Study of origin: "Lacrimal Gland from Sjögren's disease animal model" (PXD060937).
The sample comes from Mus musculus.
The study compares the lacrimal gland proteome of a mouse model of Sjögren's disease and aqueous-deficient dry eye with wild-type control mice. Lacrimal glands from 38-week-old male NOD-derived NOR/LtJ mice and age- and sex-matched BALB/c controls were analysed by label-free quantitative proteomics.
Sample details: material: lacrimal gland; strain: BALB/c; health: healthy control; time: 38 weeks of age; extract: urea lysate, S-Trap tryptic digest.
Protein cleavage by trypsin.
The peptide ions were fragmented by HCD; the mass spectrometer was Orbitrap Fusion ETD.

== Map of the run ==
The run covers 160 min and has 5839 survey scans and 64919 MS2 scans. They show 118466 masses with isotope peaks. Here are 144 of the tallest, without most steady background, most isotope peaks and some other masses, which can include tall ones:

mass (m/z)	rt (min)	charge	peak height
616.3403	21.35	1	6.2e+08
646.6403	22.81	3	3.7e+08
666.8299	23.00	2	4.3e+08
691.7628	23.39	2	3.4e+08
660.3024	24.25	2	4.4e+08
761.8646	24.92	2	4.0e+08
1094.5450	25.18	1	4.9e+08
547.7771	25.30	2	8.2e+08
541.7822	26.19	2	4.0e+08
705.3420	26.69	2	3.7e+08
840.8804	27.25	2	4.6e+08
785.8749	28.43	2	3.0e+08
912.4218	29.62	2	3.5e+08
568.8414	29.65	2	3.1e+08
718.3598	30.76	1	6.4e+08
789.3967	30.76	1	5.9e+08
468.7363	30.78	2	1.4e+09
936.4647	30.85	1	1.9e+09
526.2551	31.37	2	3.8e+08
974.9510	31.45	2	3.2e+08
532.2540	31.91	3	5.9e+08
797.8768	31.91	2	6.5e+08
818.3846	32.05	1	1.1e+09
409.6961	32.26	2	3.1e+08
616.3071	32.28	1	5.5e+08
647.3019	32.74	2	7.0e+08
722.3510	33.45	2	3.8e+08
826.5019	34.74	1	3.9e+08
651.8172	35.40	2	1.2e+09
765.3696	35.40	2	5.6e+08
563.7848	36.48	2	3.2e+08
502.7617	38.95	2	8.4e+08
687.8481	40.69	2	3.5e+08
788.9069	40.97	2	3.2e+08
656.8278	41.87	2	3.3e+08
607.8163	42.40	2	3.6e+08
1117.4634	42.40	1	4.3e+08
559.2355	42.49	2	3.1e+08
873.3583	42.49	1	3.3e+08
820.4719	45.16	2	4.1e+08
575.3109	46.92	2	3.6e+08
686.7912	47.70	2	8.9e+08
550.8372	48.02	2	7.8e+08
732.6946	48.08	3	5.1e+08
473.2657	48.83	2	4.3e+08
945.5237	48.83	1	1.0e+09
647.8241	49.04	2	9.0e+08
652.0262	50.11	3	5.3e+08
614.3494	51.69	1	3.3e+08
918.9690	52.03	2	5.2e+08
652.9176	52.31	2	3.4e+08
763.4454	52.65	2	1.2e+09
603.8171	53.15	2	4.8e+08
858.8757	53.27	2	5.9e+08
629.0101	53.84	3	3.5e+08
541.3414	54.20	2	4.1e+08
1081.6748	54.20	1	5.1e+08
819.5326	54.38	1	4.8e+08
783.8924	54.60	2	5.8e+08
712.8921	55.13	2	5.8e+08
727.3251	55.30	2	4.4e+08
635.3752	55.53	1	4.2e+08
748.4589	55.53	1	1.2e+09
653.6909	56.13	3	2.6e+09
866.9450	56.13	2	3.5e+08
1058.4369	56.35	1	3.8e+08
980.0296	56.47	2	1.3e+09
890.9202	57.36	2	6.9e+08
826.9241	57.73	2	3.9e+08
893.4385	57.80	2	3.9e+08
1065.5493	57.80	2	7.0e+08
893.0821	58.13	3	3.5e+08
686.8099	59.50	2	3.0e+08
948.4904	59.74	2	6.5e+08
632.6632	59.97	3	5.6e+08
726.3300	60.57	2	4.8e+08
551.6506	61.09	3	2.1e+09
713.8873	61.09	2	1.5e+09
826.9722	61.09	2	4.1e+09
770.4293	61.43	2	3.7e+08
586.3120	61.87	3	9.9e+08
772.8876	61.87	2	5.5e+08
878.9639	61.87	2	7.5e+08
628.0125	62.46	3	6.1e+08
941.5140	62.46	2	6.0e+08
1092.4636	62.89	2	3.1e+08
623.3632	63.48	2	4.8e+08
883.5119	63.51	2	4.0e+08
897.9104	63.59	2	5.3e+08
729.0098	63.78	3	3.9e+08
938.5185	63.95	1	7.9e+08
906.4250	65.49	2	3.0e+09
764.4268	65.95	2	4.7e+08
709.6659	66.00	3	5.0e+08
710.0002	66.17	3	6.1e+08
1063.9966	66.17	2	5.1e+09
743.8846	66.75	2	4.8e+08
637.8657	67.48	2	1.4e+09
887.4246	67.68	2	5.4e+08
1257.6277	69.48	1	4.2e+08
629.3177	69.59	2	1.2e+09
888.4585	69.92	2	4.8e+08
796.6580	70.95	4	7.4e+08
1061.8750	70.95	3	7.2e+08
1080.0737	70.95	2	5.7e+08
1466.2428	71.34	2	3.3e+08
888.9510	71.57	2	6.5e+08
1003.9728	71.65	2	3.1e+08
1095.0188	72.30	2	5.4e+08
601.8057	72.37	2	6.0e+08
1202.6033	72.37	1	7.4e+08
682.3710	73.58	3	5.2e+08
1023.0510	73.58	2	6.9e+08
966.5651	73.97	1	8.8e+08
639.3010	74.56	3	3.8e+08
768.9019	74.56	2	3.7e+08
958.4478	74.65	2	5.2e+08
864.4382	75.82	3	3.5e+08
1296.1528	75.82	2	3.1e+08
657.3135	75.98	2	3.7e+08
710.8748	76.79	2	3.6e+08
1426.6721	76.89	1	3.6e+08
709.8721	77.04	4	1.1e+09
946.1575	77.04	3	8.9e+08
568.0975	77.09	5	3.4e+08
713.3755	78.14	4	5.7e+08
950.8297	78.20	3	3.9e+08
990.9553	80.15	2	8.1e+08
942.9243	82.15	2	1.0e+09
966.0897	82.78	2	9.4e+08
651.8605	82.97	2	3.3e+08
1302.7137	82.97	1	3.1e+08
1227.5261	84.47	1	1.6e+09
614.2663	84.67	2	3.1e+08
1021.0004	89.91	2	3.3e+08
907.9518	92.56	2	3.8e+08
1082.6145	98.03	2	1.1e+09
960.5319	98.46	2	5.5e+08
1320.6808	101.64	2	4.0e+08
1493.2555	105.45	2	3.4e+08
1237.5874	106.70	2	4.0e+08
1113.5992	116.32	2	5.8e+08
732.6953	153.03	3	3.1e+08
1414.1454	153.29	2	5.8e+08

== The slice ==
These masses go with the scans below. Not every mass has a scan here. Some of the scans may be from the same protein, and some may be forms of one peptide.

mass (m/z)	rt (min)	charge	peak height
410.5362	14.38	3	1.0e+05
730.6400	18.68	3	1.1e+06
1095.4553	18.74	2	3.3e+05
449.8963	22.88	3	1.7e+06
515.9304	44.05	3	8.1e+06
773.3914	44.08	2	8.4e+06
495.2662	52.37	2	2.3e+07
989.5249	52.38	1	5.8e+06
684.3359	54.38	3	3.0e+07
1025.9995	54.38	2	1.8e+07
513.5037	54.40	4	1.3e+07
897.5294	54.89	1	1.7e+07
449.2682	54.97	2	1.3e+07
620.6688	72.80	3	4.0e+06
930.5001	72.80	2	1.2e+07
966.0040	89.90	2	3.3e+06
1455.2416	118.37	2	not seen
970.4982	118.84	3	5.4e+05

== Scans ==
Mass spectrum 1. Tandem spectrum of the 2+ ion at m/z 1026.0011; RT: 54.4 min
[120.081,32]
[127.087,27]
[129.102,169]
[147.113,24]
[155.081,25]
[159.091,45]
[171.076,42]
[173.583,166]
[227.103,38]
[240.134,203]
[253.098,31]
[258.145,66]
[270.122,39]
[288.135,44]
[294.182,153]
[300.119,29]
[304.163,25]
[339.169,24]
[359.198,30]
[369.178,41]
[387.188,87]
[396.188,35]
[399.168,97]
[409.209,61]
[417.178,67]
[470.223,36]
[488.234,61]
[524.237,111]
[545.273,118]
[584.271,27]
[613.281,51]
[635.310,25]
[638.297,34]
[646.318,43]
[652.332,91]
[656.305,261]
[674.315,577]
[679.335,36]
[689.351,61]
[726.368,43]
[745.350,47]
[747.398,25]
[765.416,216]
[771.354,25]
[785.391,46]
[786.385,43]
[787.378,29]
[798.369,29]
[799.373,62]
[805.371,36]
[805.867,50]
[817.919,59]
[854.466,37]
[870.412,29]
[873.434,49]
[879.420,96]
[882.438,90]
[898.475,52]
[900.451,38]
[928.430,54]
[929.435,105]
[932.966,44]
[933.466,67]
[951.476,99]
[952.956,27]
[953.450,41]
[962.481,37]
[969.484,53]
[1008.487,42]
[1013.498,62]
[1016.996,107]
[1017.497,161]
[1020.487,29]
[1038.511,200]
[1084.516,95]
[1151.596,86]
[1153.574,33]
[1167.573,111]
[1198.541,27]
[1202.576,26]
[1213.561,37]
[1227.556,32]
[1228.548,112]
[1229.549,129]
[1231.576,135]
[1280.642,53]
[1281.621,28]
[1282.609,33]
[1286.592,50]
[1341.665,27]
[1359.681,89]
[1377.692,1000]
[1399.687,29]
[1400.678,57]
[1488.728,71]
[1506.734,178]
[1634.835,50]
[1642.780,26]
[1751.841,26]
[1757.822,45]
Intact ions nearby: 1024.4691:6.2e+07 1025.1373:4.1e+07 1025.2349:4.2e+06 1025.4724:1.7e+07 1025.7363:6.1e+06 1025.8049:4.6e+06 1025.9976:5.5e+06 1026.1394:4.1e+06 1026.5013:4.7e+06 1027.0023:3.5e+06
Fragment annotation:
| m/z | ion |
|---|---|
| 147.113 | y1+ |
| 294.182 | y2+ |
| 409.209 | y3+ |
| 524.237 | y4+ |
| 652.332 | y5+ |
| 765.416 | y6+ |
| 951.476 | y8+ |
| 1038.511 | y9+ |
| 1151.596 | y10+ |
| 1280.642 | y11+ |
| 1377.692 | y12+ |
| 689.351 | y12++ |
| 1506.734 | y13+ |
| 1634.835 | y14+ |
| 817.919 | y14++ |
| 882.438 | y15++ |
| 932.966 | y16++ |
| 288.135 | b2+ |
| 417.178 | b3+ |
| 545.273 | b4+ |
| 674.315 | b5+ |
| 1013.498 | b8+ |
| 1286.592 | b11+ |
| 1399.687 | b12+ |
| 1757.822 | b15+ |
| 879.420 | b15++ |
| 952.956 | b16++ |
| 129.102 | y1-H2O+ |
| 635.310 | y5-NH3+ |
| 747.398 | y6-H2O+ |
| 933.466 | y8-H2O+ |
| 1359.681 | y12-H2O+ |
| 1488.728 | y13-H2O+ |
| 745.350 | y13-NH3++ |
| 873.434 | y15-H2O++ |
| 270.122 | b2-H2O+ |
| 399.168 | b3-H2O+ |
| 656.305 | b5-H2O+ |
| 870.412 | b15-H2O++ |
| 646.318 | a5+ |
| 1016.996 | p-H2O++ |
| 1017.497 | p-NH3++ |
| 227.103 | internal EP |
| 240.134 | internal EK-H2O |
| 258.145 | internal EK |
| 369.178 | internal EKE-H2O |
| 387.188 | internal EKE |
| 488.234 | internal TEKE |
| 613.281 | internal PEISAD |
| 120.081 | F immonium |
| 159.091 | W immonium |
| 953.450 | b16++ iso1 |
Putative peptide: WTEKEPEISADLKDDFK - 99%
From: Exocrine gland secreted peptide 18 (Esp18, A8R0V1)

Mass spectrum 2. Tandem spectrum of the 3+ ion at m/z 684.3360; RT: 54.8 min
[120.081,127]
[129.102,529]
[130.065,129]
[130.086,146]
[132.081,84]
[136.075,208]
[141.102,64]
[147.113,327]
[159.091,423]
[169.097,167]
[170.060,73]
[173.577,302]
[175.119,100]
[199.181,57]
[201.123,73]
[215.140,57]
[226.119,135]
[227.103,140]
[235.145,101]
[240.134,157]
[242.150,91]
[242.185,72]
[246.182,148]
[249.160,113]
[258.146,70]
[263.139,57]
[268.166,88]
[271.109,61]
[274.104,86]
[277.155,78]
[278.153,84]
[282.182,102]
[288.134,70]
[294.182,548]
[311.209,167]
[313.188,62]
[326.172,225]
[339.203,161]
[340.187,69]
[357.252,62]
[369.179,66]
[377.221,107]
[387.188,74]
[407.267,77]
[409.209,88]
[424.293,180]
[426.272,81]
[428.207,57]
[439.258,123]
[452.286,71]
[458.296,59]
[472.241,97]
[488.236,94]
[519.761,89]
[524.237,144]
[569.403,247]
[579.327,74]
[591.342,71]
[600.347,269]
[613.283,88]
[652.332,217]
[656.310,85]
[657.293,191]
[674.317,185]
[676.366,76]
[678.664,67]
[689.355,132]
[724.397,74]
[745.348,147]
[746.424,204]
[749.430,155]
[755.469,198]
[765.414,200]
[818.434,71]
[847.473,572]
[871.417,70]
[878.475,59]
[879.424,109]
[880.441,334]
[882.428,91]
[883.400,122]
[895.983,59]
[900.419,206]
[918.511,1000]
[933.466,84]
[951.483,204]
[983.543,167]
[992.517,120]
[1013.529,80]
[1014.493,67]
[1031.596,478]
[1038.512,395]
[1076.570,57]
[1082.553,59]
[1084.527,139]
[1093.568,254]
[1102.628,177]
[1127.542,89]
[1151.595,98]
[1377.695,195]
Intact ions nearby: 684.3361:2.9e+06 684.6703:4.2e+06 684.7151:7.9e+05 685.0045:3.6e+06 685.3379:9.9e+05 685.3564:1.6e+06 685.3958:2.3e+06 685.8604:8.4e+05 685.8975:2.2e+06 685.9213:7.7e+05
The same neutral mass as scan 1, at another charge and at about the same time. The peaks in common include scan 1's y4+, y5+, y6+, y8+, y9+, y10+, y12+ and y12++.
Fragment annotation:
| m/z | ion |
|---|---|
| 147.113 | y1+ |
| 294.182 | y2+ |
| 409.209 | y3+ |
| 524.237 | y4+ |
| 652.332 | y5+ |
| 765.414 | y6+ |
| 880.441 | y7+ |
| 951.483 | y8+ |
| 1038.512 | y9+ |
| 519.761 | y9++ |
| 1151.595 | y10+ |
| 1377.695 | y12+ |
| 689.355 | y12++ |
| 288.134 | b2+ |
| 674.317 | b5+ |
| 900.419 | b7+ |
| 879.424 | b15++ |
| 129.102 | y1-H2O+ |
| 130.086 | y1-NH3+ |
| 277.155 | y2-NH3+ |
| 933.466 | y8-H2O+ |
| 656.310 | b5-H2O+ |
| 657.293 | b5-NH3+ |
| 678.664 | p-NH3+++ |
| 274.104 | internal SAD |
| 340.187 | internal PEI |
| 369.179 | internal EKE-H2O |
| 387.188 | internal EKE |
| 472.241 | internal DLKD |
| 488.236 | internal TEKE |
| 613.283 | internal PEISAD |
| 120.081 | F immonium |
| 159.091 | W immonium |
Putative peptide: WTEKEPEISADLKDDFK - 99%
From: Exocrine gland secreted peptide 18 (Esp18, A8R0V1)

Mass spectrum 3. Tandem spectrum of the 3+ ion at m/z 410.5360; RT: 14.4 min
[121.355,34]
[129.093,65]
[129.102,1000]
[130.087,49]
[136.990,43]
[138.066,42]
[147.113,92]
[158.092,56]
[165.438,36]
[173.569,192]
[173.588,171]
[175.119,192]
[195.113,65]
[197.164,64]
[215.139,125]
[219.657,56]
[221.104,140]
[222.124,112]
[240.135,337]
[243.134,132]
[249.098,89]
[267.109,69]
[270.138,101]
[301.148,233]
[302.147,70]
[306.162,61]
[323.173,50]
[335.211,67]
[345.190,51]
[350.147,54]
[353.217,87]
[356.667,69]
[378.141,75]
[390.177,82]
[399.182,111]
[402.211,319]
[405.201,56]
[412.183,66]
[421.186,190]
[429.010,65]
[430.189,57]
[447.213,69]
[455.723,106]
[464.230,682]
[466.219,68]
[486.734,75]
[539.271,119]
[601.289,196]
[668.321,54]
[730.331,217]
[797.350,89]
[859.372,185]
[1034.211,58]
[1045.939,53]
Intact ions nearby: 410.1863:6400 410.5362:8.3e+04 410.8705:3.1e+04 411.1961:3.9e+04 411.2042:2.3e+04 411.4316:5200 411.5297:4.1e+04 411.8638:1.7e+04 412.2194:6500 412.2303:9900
Fragment annotation:
| m/z | ion |
|---|---|
| 175.119 | y1+ |
| 306.162 | y2+ |
| 464.230 | y4+ |
| 601.289 | y5+ |
| 301.148 | y5++ |
| 730.331 | y6+ |
| 859.372 | y7+ |
| 430.189 | y7++ |
| 486.734 | y8++ |
| 158.092 | y1-NH3+ |
| 390.177 | y3-NH3+ |
| 356.667 | y6-H2O++ |
| 421.186 | y7-H2O++ |
| 240.135 | b2-H2O+ |
| 353.217 | b3-H2O+ |
Putative peptide: EKIEEHGTMR - 99%
From: Major urinary protein 5 (Mup5, P11591)

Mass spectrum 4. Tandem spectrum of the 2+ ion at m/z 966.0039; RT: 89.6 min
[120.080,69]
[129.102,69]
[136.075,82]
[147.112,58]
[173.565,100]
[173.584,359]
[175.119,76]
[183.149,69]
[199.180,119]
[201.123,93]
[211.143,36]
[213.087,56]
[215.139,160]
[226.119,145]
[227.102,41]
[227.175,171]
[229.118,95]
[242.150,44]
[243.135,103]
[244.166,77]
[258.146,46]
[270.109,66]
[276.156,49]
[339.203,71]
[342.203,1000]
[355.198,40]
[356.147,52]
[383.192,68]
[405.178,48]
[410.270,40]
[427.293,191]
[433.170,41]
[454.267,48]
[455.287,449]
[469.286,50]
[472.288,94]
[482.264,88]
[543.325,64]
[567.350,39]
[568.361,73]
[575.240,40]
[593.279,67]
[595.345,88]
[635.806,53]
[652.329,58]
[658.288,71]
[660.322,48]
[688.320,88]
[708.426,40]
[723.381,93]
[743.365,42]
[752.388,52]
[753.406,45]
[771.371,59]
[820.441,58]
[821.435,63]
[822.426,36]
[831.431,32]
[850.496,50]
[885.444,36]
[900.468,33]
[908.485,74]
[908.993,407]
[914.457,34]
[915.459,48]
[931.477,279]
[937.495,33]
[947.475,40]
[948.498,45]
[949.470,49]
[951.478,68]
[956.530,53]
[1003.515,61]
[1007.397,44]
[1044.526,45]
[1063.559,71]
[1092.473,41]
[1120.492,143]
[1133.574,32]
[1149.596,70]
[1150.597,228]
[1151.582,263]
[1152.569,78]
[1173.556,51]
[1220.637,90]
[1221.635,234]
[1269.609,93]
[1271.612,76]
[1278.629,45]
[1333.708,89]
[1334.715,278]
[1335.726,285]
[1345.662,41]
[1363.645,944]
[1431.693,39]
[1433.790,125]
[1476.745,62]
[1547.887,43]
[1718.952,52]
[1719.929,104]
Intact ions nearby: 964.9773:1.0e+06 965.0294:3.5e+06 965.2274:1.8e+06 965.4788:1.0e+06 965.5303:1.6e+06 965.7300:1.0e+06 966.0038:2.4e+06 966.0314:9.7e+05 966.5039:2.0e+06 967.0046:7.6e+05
Fragment annotation:
| m/z | ion |
|---|---|
| 147.112 | y1+ |
| 244.166 | y2+ |
| 593.279 | y5+ |
| 931.477 | y8+ |
| 1363.645 | y12+ |
| 227.175 | b2+ |
| 342.203 | b3+ |
| 455.287 | b4+ |
| 129.102 | y1-H2O+ |
| 914.457 | y8-NH3+ |
| 900.468 | y16-H2O++ |
| 199.180 | a2+ |
| 427.293 | a4+ |
| 270.109 | internal PDG |
| 339.203 | internal PQI |
| 383.192 | internal IPDG |
| 433.170 | internal PDGY |
| 658.288 | internal PDGYPQ |
| 688.320 | internal PQISC(+45.99)L |
| 136.075 | Y immonium |
Putative peptide: IIDLIPDGYPQISC(+45.99)LPK - 99%
From: Sodium/potassium-transporting ATPase subunit beta-3 (Atp1b3, P97370)

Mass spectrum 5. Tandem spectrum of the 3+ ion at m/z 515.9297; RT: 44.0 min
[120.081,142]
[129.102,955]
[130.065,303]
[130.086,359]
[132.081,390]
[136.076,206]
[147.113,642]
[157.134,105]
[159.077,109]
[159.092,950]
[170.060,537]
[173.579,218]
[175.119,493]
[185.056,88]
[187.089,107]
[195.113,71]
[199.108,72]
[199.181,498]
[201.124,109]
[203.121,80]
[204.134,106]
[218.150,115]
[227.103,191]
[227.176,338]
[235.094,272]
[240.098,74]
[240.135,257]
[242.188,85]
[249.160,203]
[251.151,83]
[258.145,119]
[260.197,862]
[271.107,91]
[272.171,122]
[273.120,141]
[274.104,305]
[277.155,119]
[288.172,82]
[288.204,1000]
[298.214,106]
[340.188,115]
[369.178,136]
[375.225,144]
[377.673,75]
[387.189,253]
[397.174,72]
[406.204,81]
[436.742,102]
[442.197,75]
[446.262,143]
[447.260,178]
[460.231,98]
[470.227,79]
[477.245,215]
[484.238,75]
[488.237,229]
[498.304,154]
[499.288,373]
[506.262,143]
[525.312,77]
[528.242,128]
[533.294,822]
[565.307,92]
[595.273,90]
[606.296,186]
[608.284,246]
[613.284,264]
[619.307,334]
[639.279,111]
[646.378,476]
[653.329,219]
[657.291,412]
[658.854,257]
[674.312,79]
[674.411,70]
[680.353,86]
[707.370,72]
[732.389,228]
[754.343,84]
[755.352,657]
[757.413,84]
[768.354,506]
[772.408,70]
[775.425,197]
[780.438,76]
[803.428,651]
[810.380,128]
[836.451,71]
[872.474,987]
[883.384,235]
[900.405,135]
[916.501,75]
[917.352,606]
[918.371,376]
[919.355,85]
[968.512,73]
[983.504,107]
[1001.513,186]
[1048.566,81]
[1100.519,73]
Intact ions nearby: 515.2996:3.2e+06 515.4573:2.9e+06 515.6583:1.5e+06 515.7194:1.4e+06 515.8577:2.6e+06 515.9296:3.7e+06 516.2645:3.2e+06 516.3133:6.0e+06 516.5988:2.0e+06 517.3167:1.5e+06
Against scan 2, the neutral mass is about 505.22 Da lighter. Recurring here: scan 2's b5+, b7+ and y1+. Shifted by that mass: scan 2's y6+ to 260.197 (y2+ here), y7+ to 375.225 (y3+ here), y8+ to 446.262 (y4+ here), y9+ to 533.294 (y5+ here), y10+ to 646.378 (y6+ here).
Fragment annotation:
| m/z | ion |
|---|---|
| 147.113 | y1+ |
| 260.197 | y2+ |
| 375.225 | y3+ |
| 446.262 | y4+ |
| 533.294 | y5+ |
| 646.378 | y6+ |
| 775.425 | y7+ |
| 872.474 | y8+ |
| 436.742 | y8++ |
| 1001.513 | y9+ |
| 565.307 | y10++ |
| 680.353 | y12++ |
| 674.312 | b5+ |
| 900.405 | b7+ |
| 1100.519 | b9+ |
| 129.102 | y1-H2O+ |
| 130.086 | y1-NH3+ |
| 242.188 | y2-H2O+ |
| 258.145 | y5-H2O++ |
| 757.413 | y7-H2O+ |
| 983.504 | y9-H2O+ |
| 528.242 | b4-NH3+ |
| 657.291 | b5-NH3+ |
| 754.343 | b6-NH3+ |
| 377.673 | b6-NH3++ |
| 883.384 | b7-NH3+ |
| 442.197 | b7-NH3++ |
| 274.104 | internal SAD |
| 340.188 | internal PEI |
| 369.178 | internal EKE-H2O |
| 387.189 | internal EKE |
| 484.238 | internal EKEP |
| 488.237 | internal TEKE |
| 613.284 | internal PEISAD |
| 159.092 | W immonium |
Putative peptide: WTEKEPEISADLK - 99%
From: Exocrine gland secreted peptide 18 (Esp18, A8R0V1)

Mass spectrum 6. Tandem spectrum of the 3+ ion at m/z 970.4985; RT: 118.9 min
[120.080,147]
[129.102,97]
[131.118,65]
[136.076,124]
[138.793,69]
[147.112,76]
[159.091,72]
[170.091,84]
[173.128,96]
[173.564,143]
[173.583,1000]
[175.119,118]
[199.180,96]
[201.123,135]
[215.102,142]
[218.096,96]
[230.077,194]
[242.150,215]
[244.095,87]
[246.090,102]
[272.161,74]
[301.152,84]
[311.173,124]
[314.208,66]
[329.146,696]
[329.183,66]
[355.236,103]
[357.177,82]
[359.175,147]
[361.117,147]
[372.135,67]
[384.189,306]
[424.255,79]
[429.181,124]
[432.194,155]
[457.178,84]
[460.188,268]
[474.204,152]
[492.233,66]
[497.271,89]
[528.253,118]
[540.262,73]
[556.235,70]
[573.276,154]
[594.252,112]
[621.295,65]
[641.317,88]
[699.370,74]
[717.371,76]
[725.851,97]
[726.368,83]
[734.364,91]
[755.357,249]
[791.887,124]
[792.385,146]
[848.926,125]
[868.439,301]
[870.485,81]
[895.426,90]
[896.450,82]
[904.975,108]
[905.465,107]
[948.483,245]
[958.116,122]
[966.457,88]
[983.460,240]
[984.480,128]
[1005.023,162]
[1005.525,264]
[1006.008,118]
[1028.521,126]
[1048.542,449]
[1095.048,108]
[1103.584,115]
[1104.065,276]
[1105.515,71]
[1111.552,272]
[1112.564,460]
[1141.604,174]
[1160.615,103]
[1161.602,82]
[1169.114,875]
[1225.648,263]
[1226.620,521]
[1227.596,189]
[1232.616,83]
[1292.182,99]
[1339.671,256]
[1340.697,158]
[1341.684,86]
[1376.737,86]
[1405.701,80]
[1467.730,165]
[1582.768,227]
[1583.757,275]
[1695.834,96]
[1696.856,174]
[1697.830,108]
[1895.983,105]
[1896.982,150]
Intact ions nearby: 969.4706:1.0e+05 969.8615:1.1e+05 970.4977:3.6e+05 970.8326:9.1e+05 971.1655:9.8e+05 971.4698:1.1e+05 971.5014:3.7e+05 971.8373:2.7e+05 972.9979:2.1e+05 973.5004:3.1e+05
Fragment annotation:
| m/z | ion |
|---|---|
| 175.119 | y1+ |
| 540.262 | y4+ |
| 641.317 | y5+ |
| 755.357 | y6+ |
| 868.439 | y7+ |
| 983.460 | y8+ |
| 492.233 | y8++ |
| 1111.552 | y9+ |
| 1339.671 | y11+ |
| 1467.730 | y12+ |
| 734.364 | y12++ |
| 1582.768 | y13+ |
| 791.887 | y13++ |
| 1695.834 | y14+ |
| 904.975 | y15++ |
| 1895.983 | y16+ |
| 948.483 | y16++ |
| 1005.023 | y17++ |
| 1048.542 | y18++ |
| 1112.564 | y19++ |
| 1169.114 | y20++ |
| 1225.648 | y21++ |
| 1405.701 | y24++ |
| 215.102 | b2+ |
| 329.146 | b3+ |
| 460.188 | b4+ |
| 573.276 | b5+ |
| 725.851 | y12-NH3++ |
| 896.450 | y15-NH3++ |
| 1103.584 | y19-H2O++ |
| 1104.065 | y19-NH3++ |
| 1160.615 | y20-NH3++ |
| 556.235 | b5-NH3+ |
| 301.152 | a3+ |
| 432.194 | a4+ |
| 173.128 | internal SI-CO |
| 201.123 | internal SI |
| 218.096 | internal NM-CO |
| 230.077 | internal DN |
| 242.150 | internal IQ |
| 244.095 | internal DQ |
| 246.090 | internal NM |
| 311.173 | internal IQS-H2O |
| 314.208 | internal ISL |
| 329.183 | internal IQS |
| 355.236 | internal IIQ |
| 357.177 | internal LDQ |
| 359.175 | internal NMI |
| 361.117 | internal DNM |
| 474.204 | internal DNMI |
| 120.080 | F immonium |
| 792.385 | y13++ iso1 |
| 1005.525 | y17++ iso1 |
| 1896.982 | y16+ iso1 |
Putative peptide: VDNMIIQSISLLDQLDKDINTFSMR - 99%
From: Nucleolar protein 56 (Nop56, Q9D6Z1)

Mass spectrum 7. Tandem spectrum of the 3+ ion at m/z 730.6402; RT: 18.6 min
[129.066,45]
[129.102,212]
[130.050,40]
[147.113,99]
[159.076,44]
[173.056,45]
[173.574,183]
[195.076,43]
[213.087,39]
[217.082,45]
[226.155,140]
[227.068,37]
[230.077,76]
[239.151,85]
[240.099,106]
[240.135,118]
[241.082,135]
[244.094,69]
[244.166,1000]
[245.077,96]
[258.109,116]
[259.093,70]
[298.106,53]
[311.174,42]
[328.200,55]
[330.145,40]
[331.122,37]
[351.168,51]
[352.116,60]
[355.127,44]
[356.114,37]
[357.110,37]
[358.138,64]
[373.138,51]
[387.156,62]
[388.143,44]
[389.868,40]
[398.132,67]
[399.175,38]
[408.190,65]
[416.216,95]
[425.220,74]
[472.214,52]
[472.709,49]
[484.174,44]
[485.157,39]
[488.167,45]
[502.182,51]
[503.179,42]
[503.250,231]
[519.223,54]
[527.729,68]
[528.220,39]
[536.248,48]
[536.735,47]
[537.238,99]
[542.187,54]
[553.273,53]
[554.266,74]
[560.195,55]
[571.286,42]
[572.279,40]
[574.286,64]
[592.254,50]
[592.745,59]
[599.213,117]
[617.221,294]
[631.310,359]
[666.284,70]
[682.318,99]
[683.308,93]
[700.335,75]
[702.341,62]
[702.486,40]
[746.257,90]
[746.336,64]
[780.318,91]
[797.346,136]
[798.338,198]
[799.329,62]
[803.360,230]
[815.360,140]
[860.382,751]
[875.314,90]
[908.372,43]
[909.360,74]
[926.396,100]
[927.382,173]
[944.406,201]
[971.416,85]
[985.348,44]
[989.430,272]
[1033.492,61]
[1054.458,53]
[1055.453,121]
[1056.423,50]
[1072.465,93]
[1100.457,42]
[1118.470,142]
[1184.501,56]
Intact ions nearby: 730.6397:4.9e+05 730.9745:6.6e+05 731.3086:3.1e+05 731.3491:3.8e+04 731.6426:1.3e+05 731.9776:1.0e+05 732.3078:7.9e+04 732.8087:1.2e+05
Fragment annotation:
| m/z | ion |
|---|---|
| 147.113 | y1+ |
| 244.166 | y2+ |
| 416.216 | y4+ |
| 503.250 | y5+ |
| 574.286 | y6+ |
| 631.310 | y7+ |
| 746.336 | y8+ |
| 803.360 | y9+ |
| 860.382 | y10+ |
| 989.430 | y11+ |
| 1118.470 | y12+ |
| 328.200 | b3+ |
| 571.286 | b5+ |
| 700.335 | b6+ |
| 815.360 | b7+ |
| 408.190 | b7++ |
| 944.406 | b8+ |
| 472.709 | b8++ |
| 1072.465 | b9+ |
| 536.735 | b9++ |
| 780.318 | b14++ |
| 129.102 | y1-H2O+ |
| 226.155 | y2-H2O+ |
| 971.416 | y11-H2O+ |
| 1100.457 | y12-H2O+ |
| 239.151 | b2-H2O+ |
| 240.135 | b2-NH3+ |
| 311.174 | b3-NH3+ |
| 425.220 | b4-NH3+ |
| 553.273 | b5-H2O+ |
| 554.266 | b5-NH3+ |
| 682.318 | b6-H2O+ |
| 683.308 | b6-NH3+ |
| 797.346 | b7-H2O+ |
| 798.338 | b7-NH3+ |
| 399.175 | b7-H2O++ |
| 926.396 | b8-H2O+ |
| 927.382 | b8-NH3+ |
| 1054.458 | b9-H2O+ |
| 1055.453 | b9-NH3+ |
| 527.729 | b9-H2O++ |
| 528.220 | b9-NH3++ |
| 1184.501 | b10-NH3+ |
| 592.254 | b10-H2O++ |
| 592.745 | b10-NH3++ |
| 129.066 | internal GA |
| 159.076 | internal AS |
| 173.056 | internal GD |
| 213.087 | internal DP |
| 217.082 | internal ED-CO |
| 227.068 | internal ED-H2O |
| 230.077 | internal GGD |
| 240.099 | internal EQ-H2O |
| 241.082 | internal EE-H2O |
| 244.094 | internal NE |
| 245.077 | internal ED |
| 258.109 | internal EQ |
| 259.093 | internal EE |
| 355.127 | internal NEE-H2O |
| 373.138 | internal NEE |
| 387.156 | internal EQE |
| 488.167 | internal NEED |
| 502.182 | internal EDEQ |
Putative peptide: QKANEEDEQEEGGDGASGDPK - 99%
From: 28 kDa heat- and acid-stable phosphoprotein (Pdap1, Q3UHX2)

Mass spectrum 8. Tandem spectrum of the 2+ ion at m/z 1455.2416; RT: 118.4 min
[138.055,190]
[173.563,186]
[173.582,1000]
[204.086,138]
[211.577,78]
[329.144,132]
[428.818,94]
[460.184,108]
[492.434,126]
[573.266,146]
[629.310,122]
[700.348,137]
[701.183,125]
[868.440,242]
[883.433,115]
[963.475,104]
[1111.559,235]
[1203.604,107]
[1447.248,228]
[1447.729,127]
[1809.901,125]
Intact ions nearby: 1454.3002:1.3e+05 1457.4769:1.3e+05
The same neutral mass as scan 6, in a different charge state. The peaks in common include that scan's b3+, b4+, b5+, y7+ and y9+.
Fragment annotation:
| m/z | ion |
|---|---|
| 868.440 | y7+ |
| 1111.559 | y9+ |
| 329.144 | b3+ |
| 460.184 | b4+ |
| 573.266 | b5+ |
| 883.433 | b8-H2O+ |
Putative peptide: VDNMIIQSISLLDQLDKDINTFSMR - 60%; or something unlisted - 40%
From: Nucleolar protein 56 (Nop56, Q9D6Z1), if the peptide is right

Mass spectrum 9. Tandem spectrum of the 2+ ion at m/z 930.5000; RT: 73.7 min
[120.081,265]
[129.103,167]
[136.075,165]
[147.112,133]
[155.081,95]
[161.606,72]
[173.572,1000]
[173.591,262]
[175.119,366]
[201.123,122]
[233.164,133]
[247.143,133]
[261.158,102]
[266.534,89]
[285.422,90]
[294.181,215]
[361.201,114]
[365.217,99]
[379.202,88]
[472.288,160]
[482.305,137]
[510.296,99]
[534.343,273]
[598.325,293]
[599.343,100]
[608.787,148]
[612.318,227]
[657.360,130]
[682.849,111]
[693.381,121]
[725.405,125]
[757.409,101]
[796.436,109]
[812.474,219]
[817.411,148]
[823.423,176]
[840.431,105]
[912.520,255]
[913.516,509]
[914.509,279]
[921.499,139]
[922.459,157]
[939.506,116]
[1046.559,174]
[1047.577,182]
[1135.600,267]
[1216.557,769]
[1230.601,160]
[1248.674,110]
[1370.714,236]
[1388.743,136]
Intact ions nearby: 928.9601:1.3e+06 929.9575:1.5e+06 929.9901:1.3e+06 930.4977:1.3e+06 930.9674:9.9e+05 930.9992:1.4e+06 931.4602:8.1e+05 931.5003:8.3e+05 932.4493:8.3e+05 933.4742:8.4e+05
Fragment annotation:
| m/z | ion |
|---|---|
| 147.112 | y1+ |
| 294.181 | y2+ |
| 365.217 | y3+ |
| 921.499 | y8+ |
| 1135.600 | y10+ |
| 1248.674 | y11+ |
| 693.381 | y12++ |
| 247.143 | b2+ |
| 612.318 | b5+ |
| 725.405 | b6+ |
| 840.431 | b7+ |
| 939.506 | b8+ |
| 129.103 | y1-H2O+ |
| 682.849 | b12-H2O++ |
| 120.081 | F immonium |
Putative peptide: VFVEHIDVLENSLAFK - 99%
From: Major urinary protein 5 (Mup5, P11591)

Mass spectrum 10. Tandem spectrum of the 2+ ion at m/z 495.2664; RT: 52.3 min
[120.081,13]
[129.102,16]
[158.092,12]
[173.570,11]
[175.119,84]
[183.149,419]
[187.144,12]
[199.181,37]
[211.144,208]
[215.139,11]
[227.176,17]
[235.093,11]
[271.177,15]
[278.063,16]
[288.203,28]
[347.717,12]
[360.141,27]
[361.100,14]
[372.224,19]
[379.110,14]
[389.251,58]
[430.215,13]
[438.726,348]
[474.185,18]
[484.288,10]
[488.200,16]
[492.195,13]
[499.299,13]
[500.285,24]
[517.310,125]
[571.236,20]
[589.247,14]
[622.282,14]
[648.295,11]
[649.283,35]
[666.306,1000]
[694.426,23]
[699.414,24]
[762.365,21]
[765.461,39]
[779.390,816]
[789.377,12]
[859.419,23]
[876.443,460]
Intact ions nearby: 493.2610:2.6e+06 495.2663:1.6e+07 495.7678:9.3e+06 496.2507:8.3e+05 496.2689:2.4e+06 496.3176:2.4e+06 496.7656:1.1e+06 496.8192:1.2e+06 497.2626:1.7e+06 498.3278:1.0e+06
Fragment annotation:
| m/z | ion |
|---|---|
| 175.119 | y1+ |
| 288.203 | y2+ |
| 389.251 | y3+ |
| 517.310 | y4+ |
| 666.306 | y5+ |
| 779.390 | y6+ |
| 876.443 | y7+ |
| 438.726 | y7++ |
| 211.144 | b2+ |
| 158.092 | y1-NH3+ |
| 271.177 | y2-NH3+ |
| 372.224 | y3-NH3+ |
| 499.299 | y4-H2O+ |
| 500.285 | y4-NH3+ |
| 648.295 | y5-H2O+ |
| 649.283 | y5-NH3+ |
| 762.365 | y6-NH3+ |
| 859.419 | y7-NH3+ |
| 430.215 | y7-NH3++ |
| 183.149 | a2+ |
| 187.144 | internal TI-CO |
| 215.139 | internal TI |
| 278.063 | internal C(+45.99)Q |
| 360.141 | internal PLC(+45.99) |
| 361.100 | internal C(+45.99)QT-H2O |
| 379.110 | internal C(+45.99)QT |
| 488.200 | internal PLC(+45.99)Q |
| 492.195 | internal LC(+45.99)QT |
| 589.247 | internal PLC(+45.99)QT |
Putative peptide: IPLC(+45.99)QTIR - 99%
From: Exocrine gland secreted peptide 18 (Esp18, A8R0V1)

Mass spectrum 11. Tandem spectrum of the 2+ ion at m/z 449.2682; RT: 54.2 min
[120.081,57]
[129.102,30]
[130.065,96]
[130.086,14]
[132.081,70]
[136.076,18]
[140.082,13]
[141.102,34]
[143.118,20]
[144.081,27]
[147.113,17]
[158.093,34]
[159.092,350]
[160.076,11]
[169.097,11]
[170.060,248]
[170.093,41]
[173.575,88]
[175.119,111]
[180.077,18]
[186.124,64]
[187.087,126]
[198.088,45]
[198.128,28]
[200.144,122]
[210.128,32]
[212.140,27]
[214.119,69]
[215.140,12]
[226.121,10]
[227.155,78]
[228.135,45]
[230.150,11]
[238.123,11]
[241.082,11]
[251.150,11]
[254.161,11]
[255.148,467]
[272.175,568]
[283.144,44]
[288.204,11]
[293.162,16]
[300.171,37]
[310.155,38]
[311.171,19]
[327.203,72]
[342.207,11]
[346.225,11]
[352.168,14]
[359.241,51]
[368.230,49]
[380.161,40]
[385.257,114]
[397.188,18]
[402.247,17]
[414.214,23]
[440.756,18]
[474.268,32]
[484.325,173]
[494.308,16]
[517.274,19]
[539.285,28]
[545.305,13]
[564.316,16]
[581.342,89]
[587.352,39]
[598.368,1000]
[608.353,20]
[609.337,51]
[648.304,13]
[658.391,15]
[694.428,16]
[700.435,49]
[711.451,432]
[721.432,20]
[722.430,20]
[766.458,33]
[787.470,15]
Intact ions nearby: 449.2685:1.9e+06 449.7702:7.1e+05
Fragment annotation:
| m/z | ion |
|---|---|
| 175.119 | y1+ |
| 272.175 | y2+ |
| 385.257 | y3+ |
| 484.325 | y4+ |
| 598.368 | y5+ |
| 711.451 | y6+ |
| 300.171 | b2+ |
| 414.214 | b3+ |
| 158.093 | y1-NH3+ |
| 254.161 | y2-H2O+ |
| 255.148 | y2-NH3+ |
| 368.230 | y3-NH3+ |
| 581.342 | y5-NH3+ |
| 694.428 | y6-NH3+ |
| 397.188 | b3-NH3+ |
| 608.353 | b5-H2O+ |
| 609.337 | b5-NH3+ |
| 440.756 | p-NH3++ |
| 186.124 | internal NV-CO |
| 214.119 | internal NV |
| 228.135 | internal IN |
| 327.203 | internal INV |
| 159.092 | W immonium |
Putative peptide: WINVLPR - 99%
From: Exocrine gland secreted peptide 18 (Esp18, A8R0V1)

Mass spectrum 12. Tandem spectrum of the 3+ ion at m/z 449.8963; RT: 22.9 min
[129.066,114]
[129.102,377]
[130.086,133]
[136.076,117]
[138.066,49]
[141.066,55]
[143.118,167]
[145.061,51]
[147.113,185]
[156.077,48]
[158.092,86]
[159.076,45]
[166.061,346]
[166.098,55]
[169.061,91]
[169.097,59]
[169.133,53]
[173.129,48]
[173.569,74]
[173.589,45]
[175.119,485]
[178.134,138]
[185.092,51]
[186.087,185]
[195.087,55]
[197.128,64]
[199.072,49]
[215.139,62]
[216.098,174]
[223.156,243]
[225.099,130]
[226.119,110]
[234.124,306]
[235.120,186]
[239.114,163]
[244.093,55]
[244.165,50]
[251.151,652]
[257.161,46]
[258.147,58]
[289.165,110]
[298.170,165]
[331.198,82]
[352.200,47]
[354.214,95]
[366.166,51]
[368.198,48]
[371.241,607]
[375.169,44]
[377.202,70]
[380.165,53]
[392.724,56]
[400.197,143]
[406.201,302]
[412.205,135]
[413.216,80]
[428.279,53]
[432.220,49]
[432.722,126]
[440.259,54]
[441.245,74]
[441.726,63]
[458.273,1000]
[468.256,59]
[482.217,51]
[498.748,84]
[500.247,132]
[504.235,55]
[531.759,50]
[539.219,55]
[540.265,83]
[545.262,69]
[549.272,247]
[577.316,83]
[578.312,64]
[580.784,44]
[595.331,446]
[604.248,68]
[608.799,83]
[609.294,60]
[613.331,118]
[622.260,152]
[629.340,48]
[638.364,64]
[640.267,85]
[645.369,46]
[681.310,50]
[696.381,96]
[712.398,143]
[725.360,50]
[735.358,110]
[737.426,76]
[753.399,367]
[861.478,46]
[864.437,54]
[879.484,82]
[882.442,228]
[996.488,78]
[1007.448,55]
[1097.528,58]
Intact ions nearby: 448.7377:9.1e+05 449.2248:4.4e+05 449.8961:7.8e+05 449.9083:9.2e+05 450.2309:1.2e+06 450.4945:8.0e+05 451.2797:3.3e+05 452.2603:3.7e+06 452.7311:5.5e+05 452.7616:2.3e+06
Fragment annotation:
| m/z | ion |
|---|---|
| 175.119 | y1+ |
| 371.241 | y3+ |
| 458.273 | y4+ |
| 595.331 | y5+ |
| 298.170 | y5++ |
| 696.381 | y6+ |
| 753.399 | y7+ |
| 377.202 | y7++ |
| 882.442 | y8+ |
| 441.726 | y8++ |
| 996.488 | y9+ |
| 498.748 | y9++ |
| 1097.528 | y10+ |
| 549.272 | y10++ |
| 412.205 | y11+++ |
| 251.151 | b2+ |
| 352.200 | b3+ |
| 158.092 | y1-NH3+ |
| 257.161 | y2-NH3+ |
| 354.214 | y3-NH3+ |
| 440.259 | y4-H2O+ |
| 441.245 | y4-NH3+ |
| 577.316 | y5-H2O+ |
| 578.312 | y5-NH3+ |
| 289.165 | y5-H2O++ |
| 368.198 | y7-H2O++ |
| 864.437 | y8-H2O+ |
| 432.722 | y8-H2O++ |
| 540.265 | y10-H2O++ |
| 608.799 | y11-H2O++ |
| 609.294 | y11-NH3++ |
| 223.156 | a2+ |
| 141.066 | internal GT-H2O |
| 159.076 | internal GT |
| 169.133 | internal PV-CO |
| 185.092 | internal SP |
| 197.128 | internal PV |
| 216.098 | internal TN |
| 225.099 | internal HS |
| 239.114 | internal HT |
| 244.093 | internal NE |
Putative peptide: LHTNEGTHSPVR - 99%
From: Solute carrier family 25 member 35 (Slc25a35, Q5SWT3)

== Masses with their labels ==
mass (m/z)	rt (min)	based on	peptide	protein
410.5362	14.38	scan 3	EKIEEHGTMR	Mup5
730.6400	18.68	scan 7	QKANEEDEQEEGGDGASGDPK	Pdap1
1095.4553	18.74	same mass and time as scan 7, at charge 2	QKANEEDEQEEGGDGASGDPK	Pdap1
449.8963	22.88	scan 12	LHTNEGTHSPVR	Slc25a35
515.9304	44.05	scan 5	WTEKEPEISADLK	Esp18
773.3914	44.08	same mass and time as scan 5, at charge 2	WTEKEPEISADLK	Esp18
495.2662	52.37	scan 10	IPLC(+45.99)QTIR	Esp18
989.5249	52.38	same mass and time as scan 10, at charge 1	IPLC(+45.99)QTIR	Esp18
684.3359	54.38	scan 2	WTEKEPEISADLKDDFK	Esp18
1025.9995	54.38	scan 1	WTEKEPEISADLKDDFK	Esp18
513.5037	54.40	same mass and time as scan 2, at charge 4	WTEKEPEISADLKDDFK	Esp18
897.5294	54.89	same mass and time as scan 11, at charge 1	WINVLPR	Esp18
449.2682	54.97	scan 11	WINVLPR	Esp18
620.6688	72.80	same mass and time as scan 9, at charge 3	VFVEHIDVLENSLAFK	Mup5
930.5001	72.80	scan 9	VFVEHIDVLENSLAFK	Mup5
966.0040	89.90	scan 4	IIDLIPDGYPQISC(+45.99)LPK	Atp1b3
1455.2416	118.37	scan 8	VDNMIIQSISLLDQLDKDINTFSMR (uncertain)	Nop56, if the peptide is right
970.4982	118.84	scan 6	VDNMIIQSISLLDQLDKDINTFSMR	Nop56

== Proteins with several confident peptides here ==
- Scans 1, 2, 5, 10 and 11: 4 peptides of Exocrine gland secreted peptide 18 (Esp18, A8R0V1). These scans cover residues 27-51 and 81-87 of its 91 residues.
- Scans 3 and 9: 2 peptides of Major urinary protein 5 (Mup5, P11591). These scans cover residues 48-73 of its 180 residues.